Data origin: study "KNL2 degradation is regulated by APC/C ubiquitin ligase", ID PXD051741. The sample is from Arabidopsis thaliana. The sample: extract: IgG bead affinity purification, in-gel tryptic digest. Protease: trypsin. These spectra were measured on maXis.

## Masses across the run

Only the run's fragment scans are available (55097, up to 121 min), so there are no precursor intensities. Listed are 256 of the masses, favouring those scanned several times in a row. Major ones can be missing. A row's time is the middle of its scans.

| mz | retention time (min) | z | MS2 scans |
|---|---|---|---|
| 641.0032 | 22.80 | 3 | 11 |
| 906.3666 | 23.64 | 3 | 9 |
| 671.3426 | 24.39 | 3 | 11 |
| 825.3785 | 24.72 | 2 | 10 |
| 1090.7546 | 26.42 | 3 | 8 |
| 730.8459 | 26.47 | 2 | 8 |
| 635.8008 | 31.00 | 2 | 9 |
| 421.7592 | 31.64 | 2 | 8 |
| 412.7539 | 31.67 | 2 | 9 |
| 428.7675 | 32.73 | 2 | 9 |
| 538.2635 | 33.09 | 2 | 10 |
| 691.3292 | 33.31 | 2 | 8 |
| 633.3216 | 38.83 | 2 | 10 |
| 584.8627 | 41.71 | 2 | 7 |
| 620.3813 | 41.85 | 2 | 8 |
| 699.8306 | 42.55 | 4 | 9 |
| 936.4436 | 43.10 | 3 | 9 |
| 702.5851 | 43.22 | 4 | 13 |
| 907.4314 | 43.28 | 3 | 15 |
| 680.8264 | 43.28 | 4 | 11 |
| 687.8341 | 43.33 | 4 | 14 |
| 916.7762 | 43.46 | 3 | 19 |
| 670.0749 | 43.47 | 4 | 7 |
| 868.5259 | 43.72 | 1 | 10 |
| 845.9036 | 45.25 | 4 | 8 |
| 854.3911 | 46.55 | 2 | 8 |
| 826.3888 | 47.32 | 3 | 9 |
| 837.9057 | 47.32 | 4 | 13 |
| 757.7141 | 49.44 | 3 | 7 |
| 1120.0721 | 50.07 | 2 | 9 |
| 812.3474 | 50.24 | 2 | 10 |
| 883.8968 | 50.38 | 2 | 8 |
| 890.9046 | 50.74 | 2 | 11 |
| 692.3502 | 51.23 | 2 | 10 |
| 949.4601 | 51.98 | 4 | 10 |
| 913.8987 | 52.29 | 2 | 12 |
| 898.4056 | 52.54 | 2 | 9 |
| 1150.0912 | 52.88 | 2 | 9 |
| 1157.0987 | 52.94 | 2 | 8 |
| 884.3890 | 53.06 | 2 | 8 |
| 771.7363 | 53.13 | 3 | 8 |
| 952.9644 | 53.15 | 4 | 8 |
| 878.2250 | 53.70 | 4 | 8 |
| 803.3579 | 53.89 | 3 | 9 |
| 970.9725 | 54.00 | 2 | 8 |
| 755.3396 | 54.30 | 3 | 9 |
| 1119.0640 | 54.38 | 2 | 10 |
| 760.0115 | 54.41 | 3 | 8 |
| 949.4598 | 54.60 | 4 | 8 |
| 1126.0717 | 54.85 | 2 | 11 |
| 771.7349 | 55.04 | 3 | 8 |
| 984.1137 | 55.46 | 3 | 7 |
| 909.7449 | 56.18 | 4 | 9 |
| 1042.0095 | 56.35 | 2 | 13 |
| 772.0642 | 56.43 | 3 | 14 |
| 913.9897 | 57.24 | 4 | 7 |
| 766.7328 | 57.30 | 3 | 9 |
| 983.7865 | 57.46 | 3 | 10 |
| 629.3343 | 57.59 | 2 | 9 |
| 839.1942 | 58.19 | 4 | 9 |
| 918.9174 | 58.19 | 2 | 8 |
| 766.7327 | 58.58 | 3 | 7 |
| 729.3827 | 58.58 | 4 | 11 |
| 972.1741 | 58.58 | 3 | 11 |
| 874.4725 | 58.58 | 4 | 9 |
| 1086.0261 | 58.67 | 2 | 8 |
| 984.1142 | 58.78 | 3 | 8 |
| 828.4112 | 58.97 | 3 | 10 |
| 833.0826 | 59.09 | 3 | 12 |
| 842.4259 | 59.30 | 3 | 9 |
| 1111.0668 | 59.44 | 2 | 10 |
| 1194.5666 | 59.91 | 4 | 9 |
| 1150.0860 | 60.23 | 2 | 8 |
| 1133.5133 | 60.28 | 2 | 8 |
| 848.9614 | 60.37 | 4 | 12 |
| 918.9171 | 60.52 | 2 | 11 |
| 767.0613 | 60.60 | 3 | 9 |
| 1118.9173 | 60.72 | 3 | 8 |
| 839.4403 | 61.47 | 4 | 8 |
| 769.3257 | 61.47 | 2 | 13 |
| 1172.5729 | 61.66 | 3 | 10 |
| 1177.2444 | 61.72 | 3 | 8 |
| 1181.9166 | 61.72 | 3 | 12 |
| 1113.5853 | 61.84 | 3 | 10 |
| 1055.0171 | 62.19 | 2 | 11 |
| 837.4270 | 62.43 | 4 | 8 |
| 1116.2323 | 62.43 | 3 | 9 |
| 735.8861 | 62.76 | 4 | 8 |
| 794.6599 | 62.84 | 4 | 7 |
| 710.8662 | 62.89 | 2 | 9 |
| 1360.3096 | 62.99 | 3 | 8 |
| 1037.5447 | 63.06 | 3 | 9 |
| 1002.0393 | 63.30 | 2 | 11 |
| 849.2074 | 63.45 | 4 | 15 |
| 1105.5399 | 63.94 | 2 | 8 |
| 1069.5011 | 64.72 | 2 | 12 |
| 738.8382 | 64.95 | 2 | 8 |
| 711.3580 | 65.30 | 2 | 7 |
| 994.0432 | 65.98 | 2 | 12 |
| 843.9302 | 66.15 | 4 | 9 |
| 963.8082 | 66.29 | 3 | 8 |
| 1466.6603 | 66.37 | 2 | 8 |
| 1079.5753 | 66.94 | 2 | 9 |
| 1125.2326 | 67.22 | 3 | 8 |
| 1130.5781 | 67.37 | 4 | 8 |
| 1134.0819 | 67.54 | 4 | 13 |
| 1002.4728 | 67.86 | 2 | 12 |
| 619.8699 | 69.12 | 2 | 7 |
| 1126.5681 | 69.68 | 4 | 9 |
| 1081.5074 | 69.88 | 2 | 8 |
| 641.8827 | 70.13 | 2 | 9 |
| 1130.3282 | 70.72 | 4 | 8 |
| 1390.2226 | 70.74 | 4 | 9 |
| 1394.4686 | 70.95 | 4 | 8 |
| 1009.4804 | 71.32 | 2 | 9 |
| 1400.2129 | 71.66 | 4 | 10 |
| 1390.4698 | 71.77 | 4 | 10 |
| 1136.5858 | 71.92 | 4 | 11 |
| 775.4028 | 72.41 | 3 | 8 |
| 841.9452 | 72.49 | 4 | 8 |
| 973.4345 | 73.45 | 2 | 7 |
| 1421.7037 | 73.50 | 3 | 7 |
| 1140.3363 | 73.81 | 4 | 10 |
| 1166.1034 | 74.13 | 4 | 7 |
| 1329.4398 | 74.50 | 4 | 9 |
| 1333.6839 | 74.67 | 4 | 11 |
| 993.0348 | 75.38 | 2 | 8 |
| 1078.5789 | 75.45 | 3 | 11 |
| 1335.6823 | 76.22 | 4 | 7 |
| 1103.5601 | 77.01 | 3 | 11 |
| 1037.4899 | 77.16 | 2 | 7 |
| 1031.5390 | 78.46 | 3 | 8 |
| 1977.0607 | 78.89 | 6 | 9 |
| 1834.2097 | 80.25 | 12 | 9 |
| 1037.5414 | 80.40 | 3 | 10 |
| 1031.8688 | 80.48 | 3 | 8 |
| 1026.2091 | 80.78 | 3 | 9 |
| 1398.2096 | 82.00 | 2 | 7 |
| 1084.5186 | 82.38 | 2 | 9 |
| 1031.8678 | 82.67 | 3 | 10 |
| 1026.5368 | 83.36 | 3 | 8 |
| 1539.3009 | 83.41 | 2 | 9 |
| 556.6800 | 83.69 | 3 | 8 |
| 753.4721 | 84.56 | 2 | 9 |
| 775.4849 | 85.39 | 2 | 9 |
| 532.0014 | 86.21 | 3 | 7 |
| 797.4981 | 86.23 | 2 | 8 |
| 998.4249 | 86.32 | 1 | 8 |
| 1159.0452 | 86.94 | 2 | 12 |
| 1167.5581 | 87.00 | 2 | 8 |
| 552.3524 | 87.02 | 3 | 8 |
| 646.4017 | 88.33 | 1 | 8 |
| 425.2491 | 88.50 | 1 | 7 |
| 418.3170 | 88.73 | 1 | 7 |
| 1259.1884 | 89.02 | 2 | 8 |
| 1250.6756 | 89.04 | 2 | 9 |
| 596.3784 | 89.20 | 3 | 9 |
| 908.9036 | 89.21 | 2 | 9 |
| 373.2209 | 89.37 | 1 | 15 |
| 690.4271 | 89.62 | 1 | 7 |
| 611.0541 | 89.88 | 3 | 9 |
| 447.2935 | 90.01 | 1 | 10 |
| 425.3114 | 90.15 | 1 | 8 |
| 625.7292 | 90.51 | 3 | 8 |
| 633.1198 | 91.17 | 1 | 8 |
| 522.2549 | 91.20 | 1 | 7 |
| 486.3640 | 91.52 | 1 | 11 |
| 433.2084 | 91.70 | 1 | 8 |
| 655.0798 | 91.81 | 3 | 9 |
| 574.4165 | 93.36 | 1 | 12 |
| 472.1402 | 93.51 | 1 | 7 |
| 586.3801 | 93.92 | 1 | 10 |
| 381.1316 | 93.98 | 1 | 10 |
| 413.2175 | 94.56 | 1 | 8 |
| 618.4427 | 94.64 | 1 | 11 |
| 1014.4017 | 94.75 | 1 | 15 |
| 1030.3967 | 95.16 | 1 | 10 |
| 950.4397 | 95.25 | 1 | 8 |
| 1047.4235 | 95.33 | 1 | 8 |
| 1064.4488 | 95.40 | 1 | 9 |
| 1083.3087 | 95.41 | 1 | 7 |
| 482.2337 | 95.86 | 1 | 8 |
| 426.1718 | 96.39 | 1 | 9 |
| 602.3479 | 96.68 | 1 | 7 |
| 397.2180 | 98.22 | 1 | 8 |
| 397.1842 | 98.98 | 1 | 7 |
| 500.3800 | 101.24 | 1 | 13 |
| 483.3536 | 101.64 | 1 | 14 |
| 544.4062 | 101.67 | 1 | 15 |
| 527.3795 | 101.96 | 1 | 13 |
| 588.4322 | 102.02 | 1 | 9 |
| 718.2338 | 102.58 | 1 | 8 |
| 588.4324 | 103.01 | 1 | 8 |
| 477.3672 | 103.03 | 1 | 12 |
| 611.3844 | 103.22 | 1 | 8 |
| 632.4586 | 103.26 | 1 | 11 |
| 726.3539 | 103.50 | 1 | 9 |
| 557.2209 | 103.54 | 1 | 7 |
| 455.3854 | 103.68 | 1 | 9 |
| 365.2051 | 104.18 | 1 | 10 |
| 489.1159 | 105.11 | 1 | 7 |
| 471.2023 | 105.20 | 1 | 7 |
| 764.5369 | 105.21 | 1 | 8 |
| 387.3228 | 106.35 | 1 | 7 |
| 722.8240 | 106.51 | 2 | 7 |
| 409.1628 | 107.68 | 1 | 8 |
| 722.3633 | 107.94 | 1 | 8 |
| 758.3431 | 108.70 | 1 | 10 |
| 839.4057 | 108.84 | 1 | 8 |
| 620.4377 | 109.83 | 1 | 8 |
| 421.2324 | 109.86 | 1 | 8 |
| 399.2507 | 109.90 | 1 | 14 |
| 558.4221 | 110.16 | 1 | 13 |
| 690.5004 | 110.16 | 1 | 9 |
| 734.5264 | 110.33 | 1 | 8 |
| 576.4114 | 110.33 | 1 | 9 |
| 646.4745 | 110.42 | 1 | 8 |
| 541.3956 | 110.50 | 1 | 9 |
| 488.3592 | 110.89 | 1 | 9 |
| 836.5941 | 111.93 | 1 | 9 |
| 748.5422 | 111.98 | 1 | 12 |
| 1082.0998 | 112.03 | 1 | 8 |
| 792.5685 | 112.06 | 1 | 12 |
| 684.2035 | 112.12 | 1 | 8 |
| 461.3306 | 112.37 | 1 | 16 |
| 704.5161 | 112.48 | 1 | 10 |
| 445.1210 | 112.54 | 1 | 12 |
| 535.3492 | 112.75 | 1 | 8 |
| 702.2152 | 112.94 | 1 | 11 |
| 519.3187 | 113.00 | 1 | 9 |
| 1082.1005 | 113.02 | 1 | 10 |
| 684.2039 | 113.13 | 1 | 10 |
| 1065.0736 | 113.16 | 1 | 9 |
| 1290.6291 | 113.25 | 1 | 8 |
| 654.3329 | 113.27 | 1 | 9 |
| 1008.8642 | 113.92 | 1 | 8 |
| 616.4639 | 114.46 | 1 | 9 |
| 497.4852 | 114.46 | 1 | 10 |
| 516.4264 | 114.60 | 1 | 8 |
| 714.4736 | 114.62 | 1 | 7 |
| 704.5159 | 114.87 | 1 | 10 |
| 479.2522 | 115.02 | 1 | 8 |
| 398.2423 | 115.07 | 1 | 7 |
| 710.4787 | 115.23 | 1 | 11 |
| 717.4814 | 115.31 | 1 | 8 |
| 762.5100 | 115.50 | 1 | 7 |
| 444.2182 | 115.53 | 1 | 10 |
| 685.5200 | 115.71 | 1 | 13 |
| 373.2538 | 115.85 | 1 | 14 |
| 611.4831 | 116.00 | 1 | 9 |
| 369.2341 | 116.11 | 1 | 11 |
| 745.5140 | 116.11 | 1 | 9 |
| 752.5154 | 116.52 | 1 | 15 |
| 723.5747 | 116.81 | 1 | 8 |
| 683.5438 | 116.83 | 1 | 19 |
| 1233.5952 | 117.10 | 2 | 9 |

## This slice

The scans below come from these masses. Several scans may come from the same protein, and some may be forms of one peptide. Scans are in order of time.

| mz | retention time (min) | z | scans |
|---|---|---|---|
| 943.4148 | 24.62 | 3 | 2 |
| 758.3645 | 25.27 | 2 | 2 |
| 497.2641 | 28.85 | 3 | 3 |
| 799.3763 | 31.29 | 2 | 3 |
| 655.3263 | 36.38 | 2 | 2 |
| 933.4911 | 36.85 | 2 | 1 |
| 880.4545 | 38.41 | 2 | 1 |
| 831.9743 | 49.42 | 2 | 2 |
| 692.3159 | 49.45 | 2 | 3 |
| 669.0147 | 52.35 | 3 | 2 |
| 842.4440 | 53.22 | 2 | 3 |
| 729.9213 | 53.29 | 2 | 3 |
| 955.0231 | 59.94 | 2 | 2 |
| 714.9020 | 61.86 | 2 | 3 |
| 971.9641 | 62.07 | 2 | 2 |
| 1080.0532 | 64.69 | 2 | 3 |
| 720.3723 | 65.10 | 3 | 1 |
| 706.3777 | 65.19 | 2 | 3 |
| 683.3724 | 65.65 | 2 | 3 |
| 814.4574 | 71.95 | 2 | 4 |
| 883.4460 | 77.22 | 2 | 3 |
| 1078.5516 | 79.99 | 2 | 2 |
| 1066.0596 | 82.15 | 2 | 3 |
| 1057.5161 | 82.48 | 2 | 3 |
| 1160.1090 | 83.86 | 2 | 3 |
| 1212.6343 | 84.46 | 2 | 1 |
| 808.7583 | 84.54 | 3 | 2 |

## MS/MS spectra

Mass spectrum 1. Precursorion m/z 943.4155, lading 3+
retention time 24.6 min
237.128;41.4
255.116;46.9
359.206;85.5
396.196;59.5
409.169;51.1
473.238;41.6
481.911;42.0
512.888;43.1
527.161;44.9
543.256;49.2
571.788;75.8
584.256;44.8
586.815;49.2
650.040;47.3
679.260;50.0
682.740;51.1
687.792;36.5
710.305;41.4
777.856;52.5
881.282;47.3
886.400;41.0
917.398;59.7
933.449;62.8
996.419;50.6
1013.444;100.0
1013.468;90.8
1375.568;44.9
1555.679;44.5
Best hit: QPAESAPSSGTPSQGATANDGNNTN[Deamidated]GGPSR 0.40; QPAESAPSSGTPSQGATANDGN[Deamidated]NTNGGPSR 0.05; QPAESAPSSGTPSQGATANDGNN[Deamidated]TNGGPSR 0.05; none of these 0.50
Identified fragments under the best match: 1013.44 -> b11, 359.21 -> y3, 917.40 -> y9, 409.17 -> b4-NH3, 996.42 -> b11-NH3, 1375.57 -> y14, 584.26 -> b6, 473.24 -> y5, 237.13 -> y5^2

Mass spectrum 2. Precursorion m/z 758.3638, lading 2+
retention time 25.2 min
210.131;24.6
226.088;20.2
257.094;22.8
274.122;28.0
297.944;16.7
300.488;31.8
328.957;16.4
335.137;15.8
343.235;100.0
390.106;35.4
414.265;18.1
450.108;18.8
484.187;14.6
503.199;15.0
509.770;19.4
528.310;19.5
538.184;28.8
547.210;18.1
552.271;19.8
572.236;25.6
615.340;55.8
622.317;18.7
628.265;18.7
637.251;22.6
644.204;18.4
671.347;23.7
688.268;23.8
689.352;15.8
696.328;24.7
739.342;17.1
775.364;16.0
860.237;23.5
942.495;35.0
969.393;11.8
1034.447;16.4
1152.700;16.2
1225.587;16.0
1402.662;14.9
Best hit: LC[Carbamidomethyl]NDANNVSNAPVK 0.99
Identified fragments: 343.24 -> y3, 615.34 -> y6, 390.11 -> int C[Carbamidomethyl]ND, 942.50 -> y9, 274.12 -> b2, 688.27 -> b6, 528.31 -> y5, 414.27 -> y4, 1225.59 -> y12-NH3, 503.20 -> b4, 1402.66 -> y13

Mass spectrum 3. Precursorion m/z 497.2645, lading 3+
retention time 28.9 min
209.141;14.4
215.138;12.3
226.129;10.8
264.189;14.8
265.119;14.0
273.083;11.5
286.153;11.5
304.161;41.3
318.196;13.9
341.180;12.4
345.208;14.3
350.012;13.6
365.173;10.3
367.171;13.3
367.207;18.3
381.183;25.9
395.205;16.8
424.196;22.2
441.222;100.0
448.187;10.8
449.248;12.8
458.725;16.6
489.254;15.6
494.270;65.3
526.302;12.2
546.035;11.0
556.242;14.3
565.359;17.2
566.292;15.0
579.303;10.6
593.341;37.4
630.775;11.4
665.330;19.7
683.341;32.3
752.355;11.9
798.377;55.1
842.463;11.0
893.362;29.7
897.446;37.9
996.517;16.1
Best hit: GVTHVVVDEIHER 0.99
Identified fragments: 441.22 -> y3, 494.27 -> b5, 798.38 -> y6, 304.16 -> y2, 897.45 -> y7, 593.34 -> b6, 683.34 -> y5, 424.20 -> y3-NH3, 665.33 -> y5-H2O, 367.21 -> a4, 395.21 -> b4, 996.52 -> y8, 286.15 -> y2-H2O

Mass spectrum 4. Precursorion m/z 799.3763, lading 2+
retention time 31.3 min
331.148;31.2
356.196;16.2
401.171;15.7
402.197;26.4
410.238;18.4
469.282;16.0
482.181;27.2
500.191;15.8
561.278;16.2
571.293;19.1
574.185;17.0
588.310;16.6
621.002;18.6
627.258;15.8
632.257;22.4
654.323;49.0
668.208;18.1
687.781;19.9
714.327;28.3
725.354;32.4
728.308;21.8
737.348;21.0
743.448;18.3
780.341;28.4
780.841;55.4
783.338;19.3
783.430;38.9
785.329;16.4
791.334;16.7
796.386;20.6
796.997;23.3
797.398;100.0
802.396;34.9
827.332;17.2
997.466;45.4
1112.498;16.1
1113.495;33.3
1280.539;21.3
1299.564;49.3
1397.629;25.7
Best hit: SIVGEDNSAATQYSR 0.90
Identified fragments: 654.32 -> y5, 997.47 -> y9, 725.35 -> y6, 1397.63 -> y13, 1280.54 -> y12-H2O, 796.39 -> y7, 785.33 -> b8-NH3, 1112.50 -> y10

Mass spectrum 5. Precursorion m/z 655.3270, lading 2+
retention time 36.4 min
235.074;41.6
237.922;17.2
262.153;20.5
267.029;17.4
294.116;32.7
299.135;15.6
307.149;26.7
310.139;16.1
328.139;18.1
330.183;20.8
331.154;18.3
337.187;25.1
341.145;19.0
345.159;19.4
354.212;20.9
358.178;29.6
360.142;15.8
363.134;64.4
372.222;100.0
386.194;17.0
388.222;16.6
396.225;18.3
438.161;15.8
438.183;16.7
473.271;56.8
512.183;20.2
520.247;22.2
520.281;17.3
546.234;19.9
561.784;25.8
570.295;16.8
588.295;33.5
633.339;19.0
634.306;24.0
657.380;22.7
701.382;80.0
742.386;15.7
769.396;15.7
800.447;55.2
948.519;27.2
Best hit: M[Oxidation]SQFVIDTPQK 0.99
Identified fragments: 372.22 -> y3, 701.38 -> y6, 363.13 -> b3, 473.27 -> y4, 800.45 -> y7, 235.07 -> b2, 588.30 -> y5, 354.21 -> y3-H2O, 299.14 -> b3-CH4SO

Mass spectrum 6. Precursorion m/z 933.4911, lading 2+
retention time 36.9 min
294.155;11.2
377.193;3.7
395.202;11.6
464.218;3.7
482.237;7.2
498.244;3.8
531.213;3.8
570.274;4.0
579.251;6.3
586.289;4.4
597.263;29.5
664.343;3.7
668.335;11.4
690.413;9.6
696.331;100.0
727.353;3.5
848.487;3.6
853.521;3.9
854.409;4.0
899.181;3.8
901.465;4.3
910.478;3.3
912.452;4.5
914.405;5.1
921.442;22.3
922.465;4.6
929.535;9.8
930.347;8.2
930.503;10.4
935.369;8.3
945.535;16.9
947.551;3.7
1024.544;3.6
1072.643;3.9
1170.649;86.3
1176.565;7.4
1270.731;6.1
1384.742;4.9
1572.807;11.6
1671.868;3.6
Best hit: GHVTSDVPQPGTPAYIVK 0.99
Identified fragments: 696.33 -> b7, 1170.65 -> y11, 597.26 -> b6, 921.44 -> b9, 945.54 -> y9, 395.20 -> b4, 1572.81 -> y15, 668.34 -> a7, 294.16 -> b3, 690.41 -> y6, 1176.57 -> b12, 482.24 -> b5, 579.25 -> b6-H2O, 1384.74 -> y13, 377.19 -> b4-H2O, 464.22 -> b5-H2O, 848.49 -> y8

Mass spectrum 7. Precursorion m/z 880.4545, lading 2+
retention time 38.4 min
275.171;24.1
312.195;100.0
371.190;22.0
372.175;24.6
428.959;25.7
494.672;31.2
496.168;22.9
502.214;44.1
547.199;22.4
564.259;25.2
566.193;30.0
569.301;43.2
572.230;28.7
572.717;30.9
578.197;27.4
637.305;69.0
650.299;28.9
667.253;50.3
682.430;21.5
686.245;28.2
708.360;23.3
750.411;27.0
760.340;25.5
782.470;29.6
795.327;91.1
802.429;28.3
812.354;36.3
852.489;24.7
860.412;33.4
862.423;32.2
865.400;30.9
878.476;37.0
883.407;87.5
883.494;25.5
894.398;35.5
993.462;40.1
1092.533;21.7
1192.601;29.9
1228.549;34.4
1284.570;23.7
Best hit: AIAANQVVVVSGETGC[Carbamidomethyl]GK 0.90
Identified fragments: 795.33 -> y8, 569.30 -> b6, 993.46 -> y10, 894.40 -> y9, 750.41 -> b8-NH3, 1092.53 -> y11

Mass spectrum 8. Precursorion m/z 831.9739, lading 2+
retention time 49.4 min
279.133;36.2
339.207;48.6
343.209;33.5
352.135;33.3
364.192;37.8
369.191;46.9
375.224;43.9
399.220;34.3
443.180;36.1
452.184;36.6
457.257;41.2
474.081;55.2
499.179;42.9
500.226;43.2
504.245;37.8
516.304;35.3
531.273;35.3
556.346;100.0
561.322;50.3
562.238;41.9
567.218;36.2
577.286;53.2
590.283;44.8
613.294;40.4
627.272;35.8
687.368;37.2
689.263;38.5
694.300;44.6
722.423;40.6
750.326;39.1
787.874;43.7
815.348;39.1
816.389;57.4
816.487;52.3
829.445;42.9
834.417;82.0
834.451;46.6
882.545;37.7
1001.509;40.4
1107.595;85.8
Best hit: KINTVYQAALSVVEK 0.90
Identified fragments: 556.35 -> b5, 1107.60 -> y10, 816.49 -> y8, 561.32 -> y5, 339.21 -> b3-NH3, 375.22 -> y3, 829.45 -> b7-H2O, 457.26 -> y4-NH3

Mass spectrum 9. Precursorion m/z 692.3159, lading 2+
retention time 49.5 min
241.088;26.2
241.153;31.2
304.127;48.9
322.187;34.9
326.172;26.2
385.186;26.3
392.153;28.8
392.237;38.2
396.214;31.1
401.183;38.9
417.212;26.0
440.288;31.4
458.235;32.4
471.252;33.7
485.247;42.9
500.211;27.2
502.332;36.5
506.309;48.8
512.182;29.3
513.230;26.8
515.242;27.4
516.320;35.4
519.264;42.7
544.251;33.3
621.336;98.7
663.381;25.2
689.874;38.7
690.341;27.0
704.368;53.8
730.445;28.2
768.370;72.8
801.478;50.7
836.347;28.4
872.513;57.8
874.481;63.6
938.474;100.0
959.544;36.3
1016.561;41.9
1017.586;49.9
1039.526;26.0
Best hit: GDDGTGLM[Oxidation]DAIFR 0.99
Identified fragments: 938.47 -> y8, 621.34 -> y5, 768.37 -> y6, 874.48 -> y8-CH4SO, 704.37 -> y6-CH4SO, 506.31 -> y4, 322.19 -> y2, 1039.53 -> y9

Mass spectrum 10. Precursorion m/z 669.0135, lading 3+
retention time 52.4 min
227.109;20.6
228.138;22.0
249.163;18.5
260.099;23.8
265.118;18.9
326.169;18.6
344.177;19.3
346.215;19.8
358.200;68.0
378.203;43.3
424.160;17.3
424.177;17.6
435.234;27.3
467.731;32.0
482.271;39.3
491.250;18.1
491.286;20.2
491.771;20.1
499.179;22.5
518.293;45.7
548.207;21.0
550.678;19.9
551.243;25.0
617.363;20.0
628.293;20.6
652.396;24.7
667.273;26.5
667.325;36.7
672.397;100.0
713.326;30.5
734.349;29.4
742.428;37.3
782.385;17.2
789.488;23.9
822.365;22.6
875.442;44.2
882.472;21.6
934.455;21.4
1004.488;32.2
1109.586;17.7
Best hit: LRPDIFGTTEEEVSNAVK 0.90
Identified fragments: 518.29 -> y5, 875.44 -> y8, 482.27 -> b4, 742.43 -> b6, 1004.49 -> y9, 882.47 -> b8-H2O, 617.36 -> y6, 326.17 -> int PDI

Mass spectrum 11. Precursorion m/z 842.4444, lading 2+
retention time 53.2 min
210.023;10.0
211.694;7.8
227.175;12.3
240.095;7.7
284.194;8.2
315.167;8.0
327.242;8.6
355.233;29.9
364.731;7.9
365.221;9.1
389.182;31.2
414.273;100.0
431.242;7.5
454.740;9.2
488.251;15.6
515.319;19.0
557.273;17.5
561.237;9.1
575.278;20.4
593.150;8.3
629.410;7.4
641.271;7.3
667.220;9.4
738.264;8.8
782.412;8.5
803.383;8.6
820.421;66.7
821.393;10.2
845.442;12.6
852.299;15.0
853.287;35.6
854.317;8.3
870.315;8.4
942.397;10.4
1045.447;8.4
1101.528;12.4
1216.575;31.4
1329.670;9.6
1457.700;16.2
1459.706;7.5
Best hit: IIGALDDDENLTPLGK 0.90
Identified fragments: 414.27 -> y4, 1216.58 -> y11, 355.23 -> b4, 515.32 -> y5, 1457.70 -> y14, 1101.53 -> y10, 227.18 -> b2, 1329.67 -> y12, 284.19 -> b3

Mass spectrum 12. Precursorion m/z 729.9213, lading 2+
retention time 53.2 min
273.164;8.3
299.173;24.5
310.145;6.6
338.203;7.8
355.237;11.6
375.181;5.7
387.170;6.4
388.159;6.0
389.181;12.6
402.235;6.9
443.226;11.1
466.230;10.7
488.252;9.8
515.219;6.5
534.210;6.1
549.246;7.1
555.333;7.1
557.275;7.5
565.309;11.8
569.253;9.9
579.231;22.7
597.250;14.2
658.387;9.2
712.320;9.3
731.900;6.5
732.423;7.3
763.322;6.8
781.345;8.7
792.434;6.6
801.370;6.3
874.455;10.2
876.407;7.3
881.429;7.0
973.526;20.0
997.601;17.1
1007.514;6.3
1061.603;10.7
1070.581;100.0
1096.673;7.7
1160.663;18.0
Best hit: AQVVGLVNLVATM[Oxidation]K 0.90
Identified fragments: 299.17 -> b3, 1160.66 -> y11, 997.60 -> y10-CH4SO, 565.31 -> y5, 466.23 -> y4, 1061.60 -> y10, 874.46 -> y8-NH3, 1096.67 -> y11-CH4SO, 402.24 -> y4-CH4SO, 792.43 -> y7

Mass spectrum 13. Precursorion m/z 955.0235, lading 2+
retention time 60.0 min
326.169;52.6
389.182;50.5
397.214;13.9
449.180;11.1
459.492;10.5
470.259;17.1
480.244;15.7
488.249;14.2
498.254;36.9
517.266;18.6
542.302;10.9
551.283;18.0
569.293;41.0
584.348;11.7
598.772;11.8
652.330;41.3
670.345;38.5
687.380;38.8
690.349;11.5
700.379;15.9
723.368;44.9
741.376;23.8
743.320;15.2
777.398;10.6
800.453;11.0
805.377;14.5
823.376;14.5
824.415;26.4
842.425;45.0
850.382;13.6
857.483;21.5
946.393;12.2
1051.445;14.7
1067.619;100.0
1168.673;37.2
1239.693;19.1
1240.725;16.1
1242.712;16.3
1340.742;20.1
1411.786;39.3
Best hit: ATPEVATATPLGLGLGGLDR 0.90
Identified fragments: 1067.62 -> y11, 326.17 -> int PEV, 842.43 -> b9, 723.37 -> b8-H2O, 652.33 -> b7-H2O, 569.29 -> b6, 1411.79 -> y15, 687.38 -> y7, 670.35 -> b7, 1168.67 -> y12, 498.25 -> b5, 824.42 -> b9-H2O, 741.38 -> b8, 857.48 -> y9, 1340.74 -> y14, 1239.69 -> y13, 517.27 -> y5, 551.28 -> b6-H2O, 470.26 -> a5, 480.24 -> b5-H2O, 800.45 -> y8

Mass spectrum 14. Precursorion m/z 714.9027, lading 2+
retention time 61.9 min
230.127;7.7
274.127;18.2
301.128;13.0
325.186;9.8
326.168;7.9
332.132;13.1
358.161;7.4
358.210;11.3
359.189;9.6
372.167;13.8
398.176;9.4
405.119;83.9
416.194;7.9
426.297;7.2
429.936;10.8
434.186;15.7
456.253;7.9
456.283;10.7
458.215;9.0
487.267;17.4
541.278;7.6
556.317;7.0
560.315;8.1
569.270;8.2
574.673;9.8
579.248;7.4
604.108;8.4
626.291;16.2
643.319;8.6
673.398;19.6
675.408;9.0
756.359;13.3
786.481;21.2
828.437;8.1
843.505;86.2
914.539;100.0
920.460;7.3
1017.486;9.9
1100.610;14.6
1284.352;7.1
Best hit: LTNWAGILSQGLR 0.99
Identified fragments: 914.54 -> y9, 843.51 -> y8, 786.48 -> y7, 673.40 -> y6, 626.29 -> b6-NH3, 1100.61 -> y10, 372.17 -> int NWA, 301.13 -> int NW, 643.32 -> b6, 569.27 -> b5-NH3, 560.32 -> y5, 456.25 -> y4-NH3

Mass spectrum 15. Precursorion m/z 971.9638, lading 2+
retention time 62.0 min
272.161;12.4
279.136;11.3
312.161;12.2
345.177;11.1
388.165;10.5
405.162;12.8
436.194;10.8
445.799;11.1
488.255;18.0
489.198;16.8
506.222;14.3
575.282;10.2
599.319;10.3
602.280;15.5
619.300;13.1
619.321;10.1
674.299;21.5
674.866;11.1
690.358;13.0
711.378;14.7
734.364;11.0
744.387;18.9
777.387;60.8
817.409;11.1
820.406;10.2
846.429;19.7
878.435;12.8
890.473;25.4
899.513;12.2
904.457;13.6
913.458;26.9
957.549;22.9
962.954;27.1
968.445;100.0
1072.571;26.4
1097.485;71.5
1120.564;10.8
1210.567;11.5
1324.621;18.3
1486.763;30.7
Best hit: QTEFLNIEPFDYEAAR 0.90
Identified fragments: 968.45 -> y8, 1097.49 -> y9, 962.95 -> parent-H2O^2, 846.43 -> b7, 1324.62 -> y11, 489.20 -> b4-NH3, 602.28 -> b5-NH3, 506.22 -> b4, 619.30 -> b5, 1210.57 -> y10

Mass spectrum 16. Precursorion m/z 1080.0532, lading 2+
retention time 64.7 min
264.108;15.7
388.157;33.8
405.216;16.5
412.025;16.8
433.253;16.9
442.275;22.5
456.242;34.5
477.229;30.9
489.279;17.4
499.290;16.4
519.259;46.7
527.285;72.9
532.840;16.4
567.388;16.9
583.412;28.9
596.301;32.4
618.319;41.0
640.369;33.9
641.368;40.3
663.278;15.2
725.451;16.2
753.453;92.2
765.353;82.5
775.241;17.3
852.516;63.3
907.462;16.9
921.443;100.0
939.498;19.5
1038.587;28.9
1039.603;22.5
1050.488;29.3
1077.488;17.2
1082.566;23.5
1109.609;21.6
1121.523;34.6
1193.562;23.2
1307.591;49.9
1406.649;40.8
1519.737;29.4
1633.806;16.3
Best hit: LADGAVLIVDAAEGVM[Oxidation]VNTER 0.98
Identified fragments: 921.44 -> y8, 753.45 -> b8, 765.35 -> y6, 527.29 -> b6, 852.52 -> b9, 1307.59 -> y12, 519.26 -> y4, 618.32 -> y5, 1406.65 -> y13, 1121.52 -> y10, 640.37 -> b7, 1519.74 -> y14, 1050.49 -> y9, 1038.59 -> b11, 1109.61 -> b12, 405.22 -> y3, 499.29 -> a6, 725.45 -> a8

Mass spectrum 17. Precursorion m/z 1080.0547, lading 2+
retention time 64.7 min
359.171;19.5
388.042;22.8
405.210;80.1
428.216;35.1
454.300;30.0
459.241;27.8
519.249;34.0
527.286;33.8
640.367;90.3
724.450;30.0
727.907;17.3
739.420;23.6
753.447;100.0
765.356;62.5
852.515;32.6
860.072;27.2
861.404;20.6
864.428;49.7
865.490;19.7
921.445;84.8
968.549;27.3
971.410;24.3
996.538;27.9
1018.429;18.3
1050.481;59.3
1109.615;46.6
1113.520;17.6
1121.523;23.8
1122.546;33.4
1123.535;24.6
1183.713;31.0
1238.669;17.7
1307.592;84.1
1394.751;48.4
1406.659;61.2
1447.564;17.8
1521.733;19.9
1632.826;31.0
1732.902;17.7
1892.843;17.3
Same precursor as scan 16 and at about the same time. Recurring here: scan 16's y3, y4, y6, y8, y9, y10, y12 and y13.
Best hit: LADGAVLIVDAAEGVM[Oxidation]VNTER 0.99
Identified fragments: 753.45 -> b8, 640.37 -> b7, 921.45 -> y8, 1307.59 -> y12, 405.21 -> y3, 765.36 -> y6, 1406.66 -> y13, 1050.48 -> y9, 864.43 -> y7, 1394.75 -> b15, 1109.62 -> b12, 428.22 -> b5, 519.25 -> y4, 527.29 -> b6, 852.52 -> b9, 1632.83 -> y15, 1121.52 -> y10, 1238.67 -> b13

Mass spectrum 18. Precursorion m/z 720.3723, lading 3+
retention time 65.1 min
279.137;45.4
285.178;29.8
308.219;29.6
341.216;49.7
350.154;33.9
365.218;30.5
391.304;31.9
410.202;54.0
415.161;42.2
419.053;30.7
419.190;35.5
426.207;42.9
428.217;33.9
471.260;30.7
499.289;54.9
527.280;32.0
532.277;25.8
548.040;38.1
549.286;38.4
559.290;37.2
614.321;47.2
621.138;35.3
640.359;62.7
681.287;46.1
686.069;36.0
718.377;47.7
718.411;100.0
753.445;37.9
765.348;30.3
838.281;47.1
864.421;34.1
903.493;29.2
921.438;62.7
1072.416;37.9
The same neutral mass as scan 17, in a different charge state and at about the same time. The peaks in common include that scan's b5, b6, b7, b8, y6, y7 and y8.
Best hit: LADGAVLIVDAAEGVM[Oxidation]VNTER 0.90
Identified fragments: 640.36 -> b7, 921.44 -> y8, 410.20 -> b5-H2O, 341.22 -> int GAVL, 753.45 -> b8, 864.42 -> y7, 428.22 -> b5, 527.28 -> b6, 765.35 -> y6

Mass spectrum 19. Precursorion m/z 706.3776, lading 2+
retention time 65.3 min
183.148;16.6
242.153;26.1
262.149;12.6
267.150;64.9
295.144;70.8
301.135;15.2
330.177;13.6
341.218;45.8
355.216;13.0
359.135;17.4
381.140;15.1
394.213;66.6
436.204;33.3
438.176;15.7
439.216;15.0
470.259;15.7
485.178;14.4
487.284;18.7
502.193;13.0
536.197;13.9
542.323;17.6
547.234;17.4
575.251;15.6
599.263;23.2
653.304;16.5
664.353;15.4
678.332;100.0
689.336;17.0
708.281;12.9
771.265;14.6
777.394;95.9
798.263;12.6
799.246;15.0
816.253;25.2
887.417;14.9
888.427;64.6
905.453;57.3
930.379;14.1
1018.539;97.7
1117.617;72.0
Best hit: FFVLQVLESDSK 0.99
Identified fragments: 678.33 -> y6, 1018.54 -> y9, 777.39 -> y7, 1117.62 -> y10, 295.14 -> b2, 394.21 -> b3, 267.15 -> a2, 888.43 -> y8-NH3, 905.45 -> y8, 341.22 -> int VLQ, 436.20 -> y4, 547.23 -> y5-H2O, 470.26 -> int QVLE

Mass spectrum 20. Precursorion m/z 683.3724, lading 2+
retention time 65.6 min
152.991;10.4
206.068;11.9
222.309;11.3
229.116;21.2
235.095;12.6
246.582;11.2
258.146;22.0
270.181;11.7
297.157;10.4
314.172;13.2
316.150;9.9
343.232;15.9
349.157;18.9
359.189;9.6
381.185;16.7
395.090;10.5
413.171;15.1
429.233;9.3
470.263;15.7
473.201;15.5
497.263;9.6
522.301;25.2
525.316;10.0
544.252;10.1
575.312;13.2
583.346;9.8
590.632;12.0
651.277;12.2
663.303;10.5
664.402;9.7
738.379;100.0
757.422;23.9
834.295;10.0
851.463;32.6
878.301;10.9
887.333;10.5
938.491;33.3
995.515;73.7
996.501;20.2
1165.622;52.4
Best hit: SLGLGSISEFLSR 0.99
Identified fragments: 738.38 -> y6, 995.52 -> y9, 1165.62 -> y11, 938.49 -> y8, 851.46 -> y7, 522.30 -> y4, 258.15 -> b3

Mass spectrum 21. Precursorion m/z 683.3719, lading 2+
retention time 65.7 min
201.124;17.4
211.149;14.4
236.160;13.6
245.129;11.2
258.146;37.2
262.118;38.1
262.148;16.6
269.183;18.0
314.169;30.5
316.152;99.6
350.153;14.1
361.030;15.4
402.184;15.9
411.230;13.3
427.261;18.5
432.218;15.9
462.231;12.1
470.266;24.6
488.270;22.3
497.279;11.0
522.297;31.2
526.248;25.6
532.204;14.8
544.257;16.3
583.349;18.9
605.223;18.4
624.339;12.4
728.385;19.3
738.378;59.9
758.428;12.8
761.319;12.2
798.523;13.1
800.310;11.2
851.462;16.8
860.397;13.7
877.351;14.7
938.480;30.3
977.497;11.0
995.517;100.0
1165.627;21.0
The same precursor as scan 20 and at about the same time. Recurring here: that scan's b3, y4, y6, y7, y8, y9 and y11.
Best hit: SLGLGSISEFLSR 0.99
Identified fragments: 995.52 -> y9, 738.38 -> y6, 258.15 -> b3, 522.30 -> y4, 938.48 -> y8, 1165.63 -> y11, 201.12 -> b2, 851.46 -> y7, 262.15 -> y2, 245.13 -> y2-NH3, 977.50 -> y9-H2O, 497.28 -> b6-H2O

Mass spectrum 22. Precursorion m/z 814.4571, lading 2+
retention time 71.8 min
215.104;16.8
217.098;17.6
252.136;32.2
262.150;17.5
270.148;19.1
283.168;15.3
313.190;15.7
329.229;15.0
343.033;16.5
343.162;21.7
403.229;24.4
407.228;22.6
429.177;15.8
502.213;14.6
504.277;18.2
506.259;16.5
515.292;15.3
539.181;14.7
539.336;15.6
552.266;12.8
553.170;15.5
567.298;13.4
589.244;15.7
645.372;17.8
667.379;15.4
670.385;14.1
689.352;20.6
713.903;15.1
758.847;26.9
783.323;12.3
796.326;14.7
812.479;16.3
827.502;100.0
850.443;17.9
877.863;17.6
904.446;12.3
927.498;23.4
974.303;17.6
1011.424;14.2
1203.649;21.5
Best hit: QALLDM[Oxidation]LPILTDLR 0.90
Identified fragments: 827.50 -> y7, 403.23 -> y3, 504.28 -> y4, 313.19 -> b3

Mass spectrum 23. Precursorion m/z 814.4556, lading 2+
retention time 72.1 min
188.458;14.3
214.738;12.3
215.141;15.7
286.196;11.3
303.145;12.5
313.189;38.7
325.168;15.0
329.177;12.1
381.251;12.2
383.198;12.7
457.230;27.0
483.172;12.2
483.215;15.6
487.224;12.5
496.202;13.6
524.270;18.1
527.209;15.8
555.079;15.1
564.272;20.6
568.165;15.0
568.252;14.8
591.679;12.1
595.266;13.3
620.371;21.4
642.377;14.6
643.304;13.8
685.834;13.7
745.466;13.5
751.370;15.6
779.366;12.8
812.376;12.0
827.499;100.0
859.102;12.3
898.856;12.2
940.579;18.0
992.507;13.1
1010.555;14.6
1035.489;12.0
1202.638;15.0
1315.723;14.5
Best hit: QALLDM[Oxidation]LPILTDLR 0.90
Identified fragments: 827.50 -> y7, 313.19 -> b3, 524.27 -> b5-NH3, 940.58 -> y8, 1202.64 -> y10, 1315.72 -> y11

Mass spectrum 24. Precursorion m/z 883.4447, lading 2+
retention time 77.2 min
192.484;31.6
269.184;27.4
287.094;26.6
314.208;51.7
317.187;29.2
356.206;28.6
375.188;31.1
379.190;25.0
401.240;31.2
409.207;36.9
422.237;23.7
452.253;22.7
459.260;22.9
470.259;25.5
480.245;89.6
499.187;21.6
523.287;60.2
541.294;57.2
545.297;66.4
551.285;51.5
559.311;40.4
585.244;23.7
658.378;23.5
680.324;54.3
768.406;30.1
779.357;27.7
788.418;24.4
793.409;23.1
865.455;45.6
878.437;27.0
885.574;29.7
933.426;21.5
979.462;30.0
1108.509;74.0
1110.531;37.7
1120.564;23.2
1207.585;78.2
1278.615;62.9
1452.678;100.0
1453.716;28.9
Best hit: SLISSAVEDALEAADFK 0.99
Identified fragments: 1452.68 -> y14, 480.25 -> y4, 1207.59 -> y11, 1108.51 -> y10, 1278.62 -> y12, 541.29 -> b6-H2O, 680.32 -> y6, 314.21 -> b3, 551.29 -> y5, 559.31 -> b6, 409.21 -> y3, 401.24 -> b4, 979.46 -> y9, 470.26 -> b5-H2O, 658.38 -> b7, 793.41 -> y7

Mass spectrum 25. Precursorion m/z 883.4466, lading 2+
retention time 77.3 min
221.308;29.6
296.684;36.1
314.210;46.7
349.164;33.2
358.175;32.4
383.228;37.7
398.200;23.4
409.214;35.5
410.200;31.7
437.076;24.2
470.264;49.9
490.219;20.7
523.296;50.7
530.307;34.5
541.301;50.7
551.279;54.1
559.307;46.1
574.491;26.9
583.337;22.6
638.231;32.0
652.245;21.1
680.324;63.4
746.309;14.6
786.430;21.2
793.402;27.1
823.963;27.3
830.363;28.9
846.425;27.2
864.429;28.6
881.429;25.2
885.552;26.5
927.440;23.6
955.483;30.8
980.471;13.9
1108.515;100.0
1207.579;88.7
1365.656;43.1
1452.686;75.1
Same precursor as scan 24 and at about the same time. The peaks in common include scan 24's b6, y3, y5, y6, y7, y10, y11 and y14.
Best hit: SLISSAVEDALEAADFK 0.99
Identified fragments: 1108.52 -> y10, 1207.58 -> y11, 1452.69 -> y14, 680.32 -> y6, 551.28 -> y5, 541.30 -> b6-H2O, 470.26 -> b5-H2O, 314.21 -> b3, 559.31 -> b6, 1365.66 -> y13, 383.23 -> b4-H2O, 409.21 -> y3, 955.48 -> b10-H2O, 846.43 -> y8-H2O, 793.40 -> y7

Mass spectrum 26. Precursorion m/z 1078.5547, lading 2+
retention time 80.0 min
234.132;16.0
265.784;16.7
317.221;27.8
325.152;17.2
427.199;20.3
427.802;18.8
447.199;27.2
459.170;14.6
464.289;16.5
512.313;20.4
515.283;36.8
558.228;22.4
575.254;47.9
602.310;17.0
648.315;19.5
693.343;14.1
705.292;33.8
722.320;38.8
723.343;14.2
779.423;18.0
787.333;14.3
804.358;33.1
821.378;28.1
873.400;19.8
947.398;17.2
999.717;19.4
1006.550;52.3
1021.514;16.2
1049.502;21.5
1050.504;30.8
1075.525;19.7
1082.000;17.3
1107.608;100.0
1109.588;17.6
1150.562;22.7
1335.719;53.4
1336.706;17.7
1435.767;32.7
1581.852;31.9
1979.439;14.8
Best hit: NANFQFVDITGGLSDLFAVK 0.99
Identified fragments: 1107.61 -> y11, 1335.72 -> y13, 1006.55 -> y10, 575.25 -> b5, 722.32 -> b6, 705.29 -> b6-NH3, 804.36 -> b7-NH3, 1581.85 -> y15, 821.38 -> b7, 317.22 -> y3, 447.20 -> b4, 1150.56 -> b10, 558.23 -> b5-NH3, 1049.50 -> b9, 779.42 -> y7, 464.29 -> y4, 1021.51 -> y19^2

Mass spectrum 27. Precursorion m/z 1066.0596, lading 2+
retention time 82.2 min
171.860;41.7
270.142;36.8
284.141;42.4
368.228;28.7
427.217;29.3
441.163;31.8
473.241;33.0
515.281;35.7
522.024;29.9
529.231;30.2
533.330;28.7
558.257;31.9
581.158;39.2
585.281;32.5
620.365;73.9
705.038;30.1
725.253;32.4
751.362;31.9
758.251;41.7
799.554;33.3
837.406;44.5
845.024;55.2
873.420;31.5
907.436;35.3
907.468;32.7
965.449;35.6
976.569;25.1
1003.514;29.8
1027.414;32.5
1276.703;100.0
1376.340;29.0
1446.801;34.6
Best hit: DIGQDGVGLDLSDILSLTATK 0.90
Identified fragments: 1276.70 -> y12, 620.37 -> y6, 837.41 -> b9-H2O, 1446.80 -> y14, 529.23 -> b5, 533.33 -> y5

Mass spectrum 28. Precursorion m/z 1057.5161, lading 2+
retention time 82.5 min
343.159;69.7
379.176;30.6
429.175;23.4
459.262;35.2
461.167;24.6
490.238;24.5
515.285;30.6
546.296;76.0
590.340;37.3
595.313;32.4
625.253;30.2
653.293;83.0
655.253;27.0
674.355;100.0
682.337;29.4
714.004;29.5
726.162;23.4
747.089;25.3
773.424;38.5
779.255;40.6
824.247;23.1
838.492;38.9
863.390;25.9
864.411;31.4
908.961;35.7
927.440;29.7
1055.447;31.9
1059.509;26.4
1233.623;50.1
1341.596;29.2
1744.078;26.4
Best hit: DVQFYVEVM[Oxidation]DVVQSLGGGR 0.90
Identified fragments: 674.36 -> y7, 653.29 -> b5, 546.30 -> y6, 343.16 -> b3, 1233.62 -> y12, 773.42 -> y8, 459.26 -> y5, 1341.60 -> b11, 863.39 -> b7-H2O

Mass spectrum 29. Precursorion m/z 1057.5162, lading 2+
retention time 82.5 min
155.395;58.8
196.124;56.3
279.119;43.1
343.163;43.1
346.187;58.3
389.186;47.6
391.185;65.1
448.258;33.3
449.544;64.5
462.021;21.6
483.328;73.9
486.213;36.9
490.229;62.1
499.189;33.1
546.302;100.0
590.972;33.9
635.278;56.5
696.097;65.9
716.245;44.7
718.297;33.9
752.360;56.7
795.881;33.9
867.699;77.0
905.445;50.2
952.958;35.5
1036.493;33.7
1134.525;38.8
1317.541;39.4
Best hit: DVQFYVEVM[Oxidation]DVVQSLGGGR 0.90
Identified fragments: 546.30 -> y6, 490.23 -> b4, 346.19 -> y4, 752.36 -> b6, 635.28 -> b5-H2O, 343.16 -> b3

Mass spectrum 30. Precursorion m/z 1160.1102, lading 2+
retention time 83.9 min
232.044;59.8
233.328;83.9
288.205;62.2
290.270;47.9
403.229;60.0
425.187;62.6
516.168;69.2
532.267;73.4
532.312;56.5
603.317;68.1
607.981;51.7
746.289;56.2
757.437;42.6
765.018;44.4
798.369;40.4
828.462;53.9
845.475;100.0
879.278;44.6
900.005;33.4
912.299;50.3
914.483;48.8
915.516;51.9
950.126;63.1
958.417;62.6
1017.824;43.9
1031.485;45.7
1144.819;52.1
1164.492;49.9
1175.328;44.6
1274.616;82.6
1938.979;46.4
Best hit: EAVLFTLASLSDQLVEAEDLR 0.90
Identified fragments: 845.48 -> b8, 1274.62 -> y11, 532.27 -> y4, 603.32 -> y5, 288.21 -> y2, 403.23 -> y3, 914.48 -> b9-H2O

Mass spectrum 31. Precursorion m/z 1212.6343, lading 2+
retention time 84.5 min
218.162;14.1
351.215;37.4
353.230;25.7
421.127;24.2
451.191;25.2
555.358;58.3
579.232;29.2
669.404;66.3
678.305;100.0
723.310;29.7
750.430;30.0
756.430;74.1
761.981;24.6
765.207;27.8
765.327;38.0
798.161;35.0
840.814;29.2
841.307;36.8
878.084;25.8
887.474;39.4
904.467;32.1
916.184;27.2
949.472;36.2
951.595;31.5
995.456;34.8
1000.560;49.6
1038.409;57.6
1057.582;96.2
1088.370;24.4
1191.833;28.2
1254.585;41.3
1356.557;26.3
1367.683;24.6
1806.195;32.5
Best hit: DQATYVSTQFLIGLMSNPALVR 0.90
Identified fragments: 678.31 -> b6, 1057.58 -> y10, 756.43 -> y7, 669.40 -> y6, 555.36 -> y5, 1000.56 -> y9, 1254.59 -> b11, 887.47 -> y8, 765.33 -> b7, 579.23 -> b5, 1367.68 -> b12

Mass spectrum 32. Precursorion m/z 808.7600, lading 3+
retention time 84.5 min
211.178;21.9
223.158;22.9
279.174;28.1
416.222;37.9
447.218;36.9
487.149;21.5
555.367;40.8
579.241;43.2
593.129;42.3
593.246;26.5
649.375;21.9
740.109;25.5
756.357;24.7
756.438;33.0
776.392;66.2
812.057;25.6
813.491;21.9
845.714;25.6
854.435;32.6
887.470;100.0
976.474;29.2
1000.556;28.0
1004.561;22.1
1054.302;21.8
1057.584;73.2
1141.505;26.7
Same neutral mass as scan 31, in a different charge state and at about the same time. The peaks in common include that scan's b5, y5, y7, y8, y9 and y10.
Best hit: DQATYVSTQFLIGLMSNPALVR 0.90
Identified fragments: 887.47 -> y8, 1057.58 -> y10, 579.24 -> b5, 555.37 -> y5, 756.44 -> y7, 1000.56 -> y9, 1141.51 -> b10

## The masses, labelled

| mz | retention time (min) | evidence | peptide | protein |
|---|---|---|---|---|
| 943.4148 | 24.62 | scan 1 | QPAESAPSSGTPSQGATANDGNNTN[Deamidated]GGPSR (only a guess) | Ubiquitin-like domain-containing protein (Q9FH07), if the peptide is right |
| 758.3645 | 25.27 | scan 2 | LC[Carbamidomethyl]NDANNVSNAPVK | PARP2 |
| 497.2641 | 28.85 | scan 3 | GVTHVVVDEIHER | At1g48650 |
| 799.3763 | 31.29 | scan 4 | SIVGEDNSAATQYSR | Syndetin (A0A178VVF6) |
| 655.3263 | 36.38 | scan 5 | M[Oxidation]SQFVIDTPQK | PARP2 |
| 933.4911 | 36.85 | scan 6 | GHVTSDVPQPGTPAYIVK | CLO |
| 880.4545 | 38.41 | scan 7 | AIAANQVVVVSGETGC[Carbamidomethyl]GK | At1g48650 |
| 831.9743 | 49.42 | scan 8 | KINTVYQAALSVVEK | SPT16 |
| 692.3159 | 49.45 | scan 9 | GDDGTGLM[Oxidation]DAIFR | SPT16 |
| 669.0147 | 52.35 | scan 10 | LRPDIFGTTEEEVSNAVK | At1g14650 |
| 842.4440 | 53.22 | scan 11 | IIGALDDDENLTPLGK | At1g48650 |
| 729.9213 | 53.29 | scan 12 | AQVVGLVNLVATM[Oxidation]K | Syndetin (A0A178VVF6) |
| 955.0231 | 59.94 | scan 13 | ATPEVATATPLGLGLGGLDR | Ubiquitin-like domain-containing protein (Q9FH07) |
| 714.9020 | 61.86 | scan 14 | LTNWAGILSQGLR | PARP2 |
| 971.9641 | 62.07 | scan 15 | QTEFLNIEPFDYEAAR | RRP6L2 |
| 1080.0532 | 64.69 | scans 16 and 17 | LADGAVLIVDAAEGVM[Oxidation]VNTER | CLO |
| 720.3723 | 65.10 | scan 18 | LADGAVLIVDAAEGVM[Oxidation]VNTER | CLO |
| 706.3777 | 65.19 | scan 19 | FFVLQVLESDSK | PARP2 |
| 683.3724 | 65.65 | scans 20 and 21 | SLGLGSISEFLSR | At1g48650 |
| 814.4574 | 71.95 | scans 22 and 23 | QALLDM[Oxidation]LPILTDLR | Syndetin (A0A178VVF6) |
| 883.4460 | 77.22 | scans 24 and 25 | SLISSAVEDALEAADFK | At1g48650 |
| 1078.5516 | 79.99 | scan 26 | NANFQFVDITGGLSDLFAVK | SPT16 |
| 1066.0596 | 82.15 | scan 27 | DIGQDGVGLDLSDILSLTATK | TWD40-2 |
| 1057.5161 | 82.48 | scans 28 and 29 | DVQFYVEVM[Oxidation]DVVQSLGGGR | SPT16 |
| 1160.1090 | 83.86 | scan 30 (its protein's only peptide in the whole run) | EAVLFTLASLSDQLVEAEDLR | hypothetical protein (A0A7G2DZG2) (rests on one peptide) |
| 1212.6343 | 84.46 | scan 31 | DQATYVSTQFLIGLMSNPALVR | CLO |
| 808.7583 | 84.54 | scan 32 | DQATYVSTQFLIGLMSNPALVR | CLO |

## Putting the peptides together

- Scans 2, 5, 14 and 19: 4 peptides of Poly [ADP-ribose] polymerase 2 (PARP2, Q11207). These scans cover residues 99-112, 185-196, 372-382 and 490-502 of its 637 residues.
- Scans 3, 7, 11, 20, 21, 24 and 25: 5 peptides of DExH-box ATP-dependent RNA helicase DExH3 (At1g48650, F4HYJ7). These scans cover residues 311-328, 416-428, 526-542, 736-748 and 767-782 of its 1197 residues.
- Scans 4, 12, 22 and 23: 3 peptides of Syndetin (At2g27900, A0A178VVF6). These scans cover residues 242-255, 368-382 and 1092-1105 of its 1124 residues.
- Scans 6, 16, 17, 18, 31 and 32: 3 peptides of 110 kDa U5 small nuclear ribonucleoprotein component CLO (CLO, Q9LNC5). These scans cover residues 118-139, 232-252 and 869-886 of its 987 residues.
- Scans 8, 9, 26, 28 and 29: 4 peptides of FACT complex subunit SPT16 (SPT16, O82491). These scans cover residues 131-143, 181-200, 350-364 and 757-775 of its 1074 residues.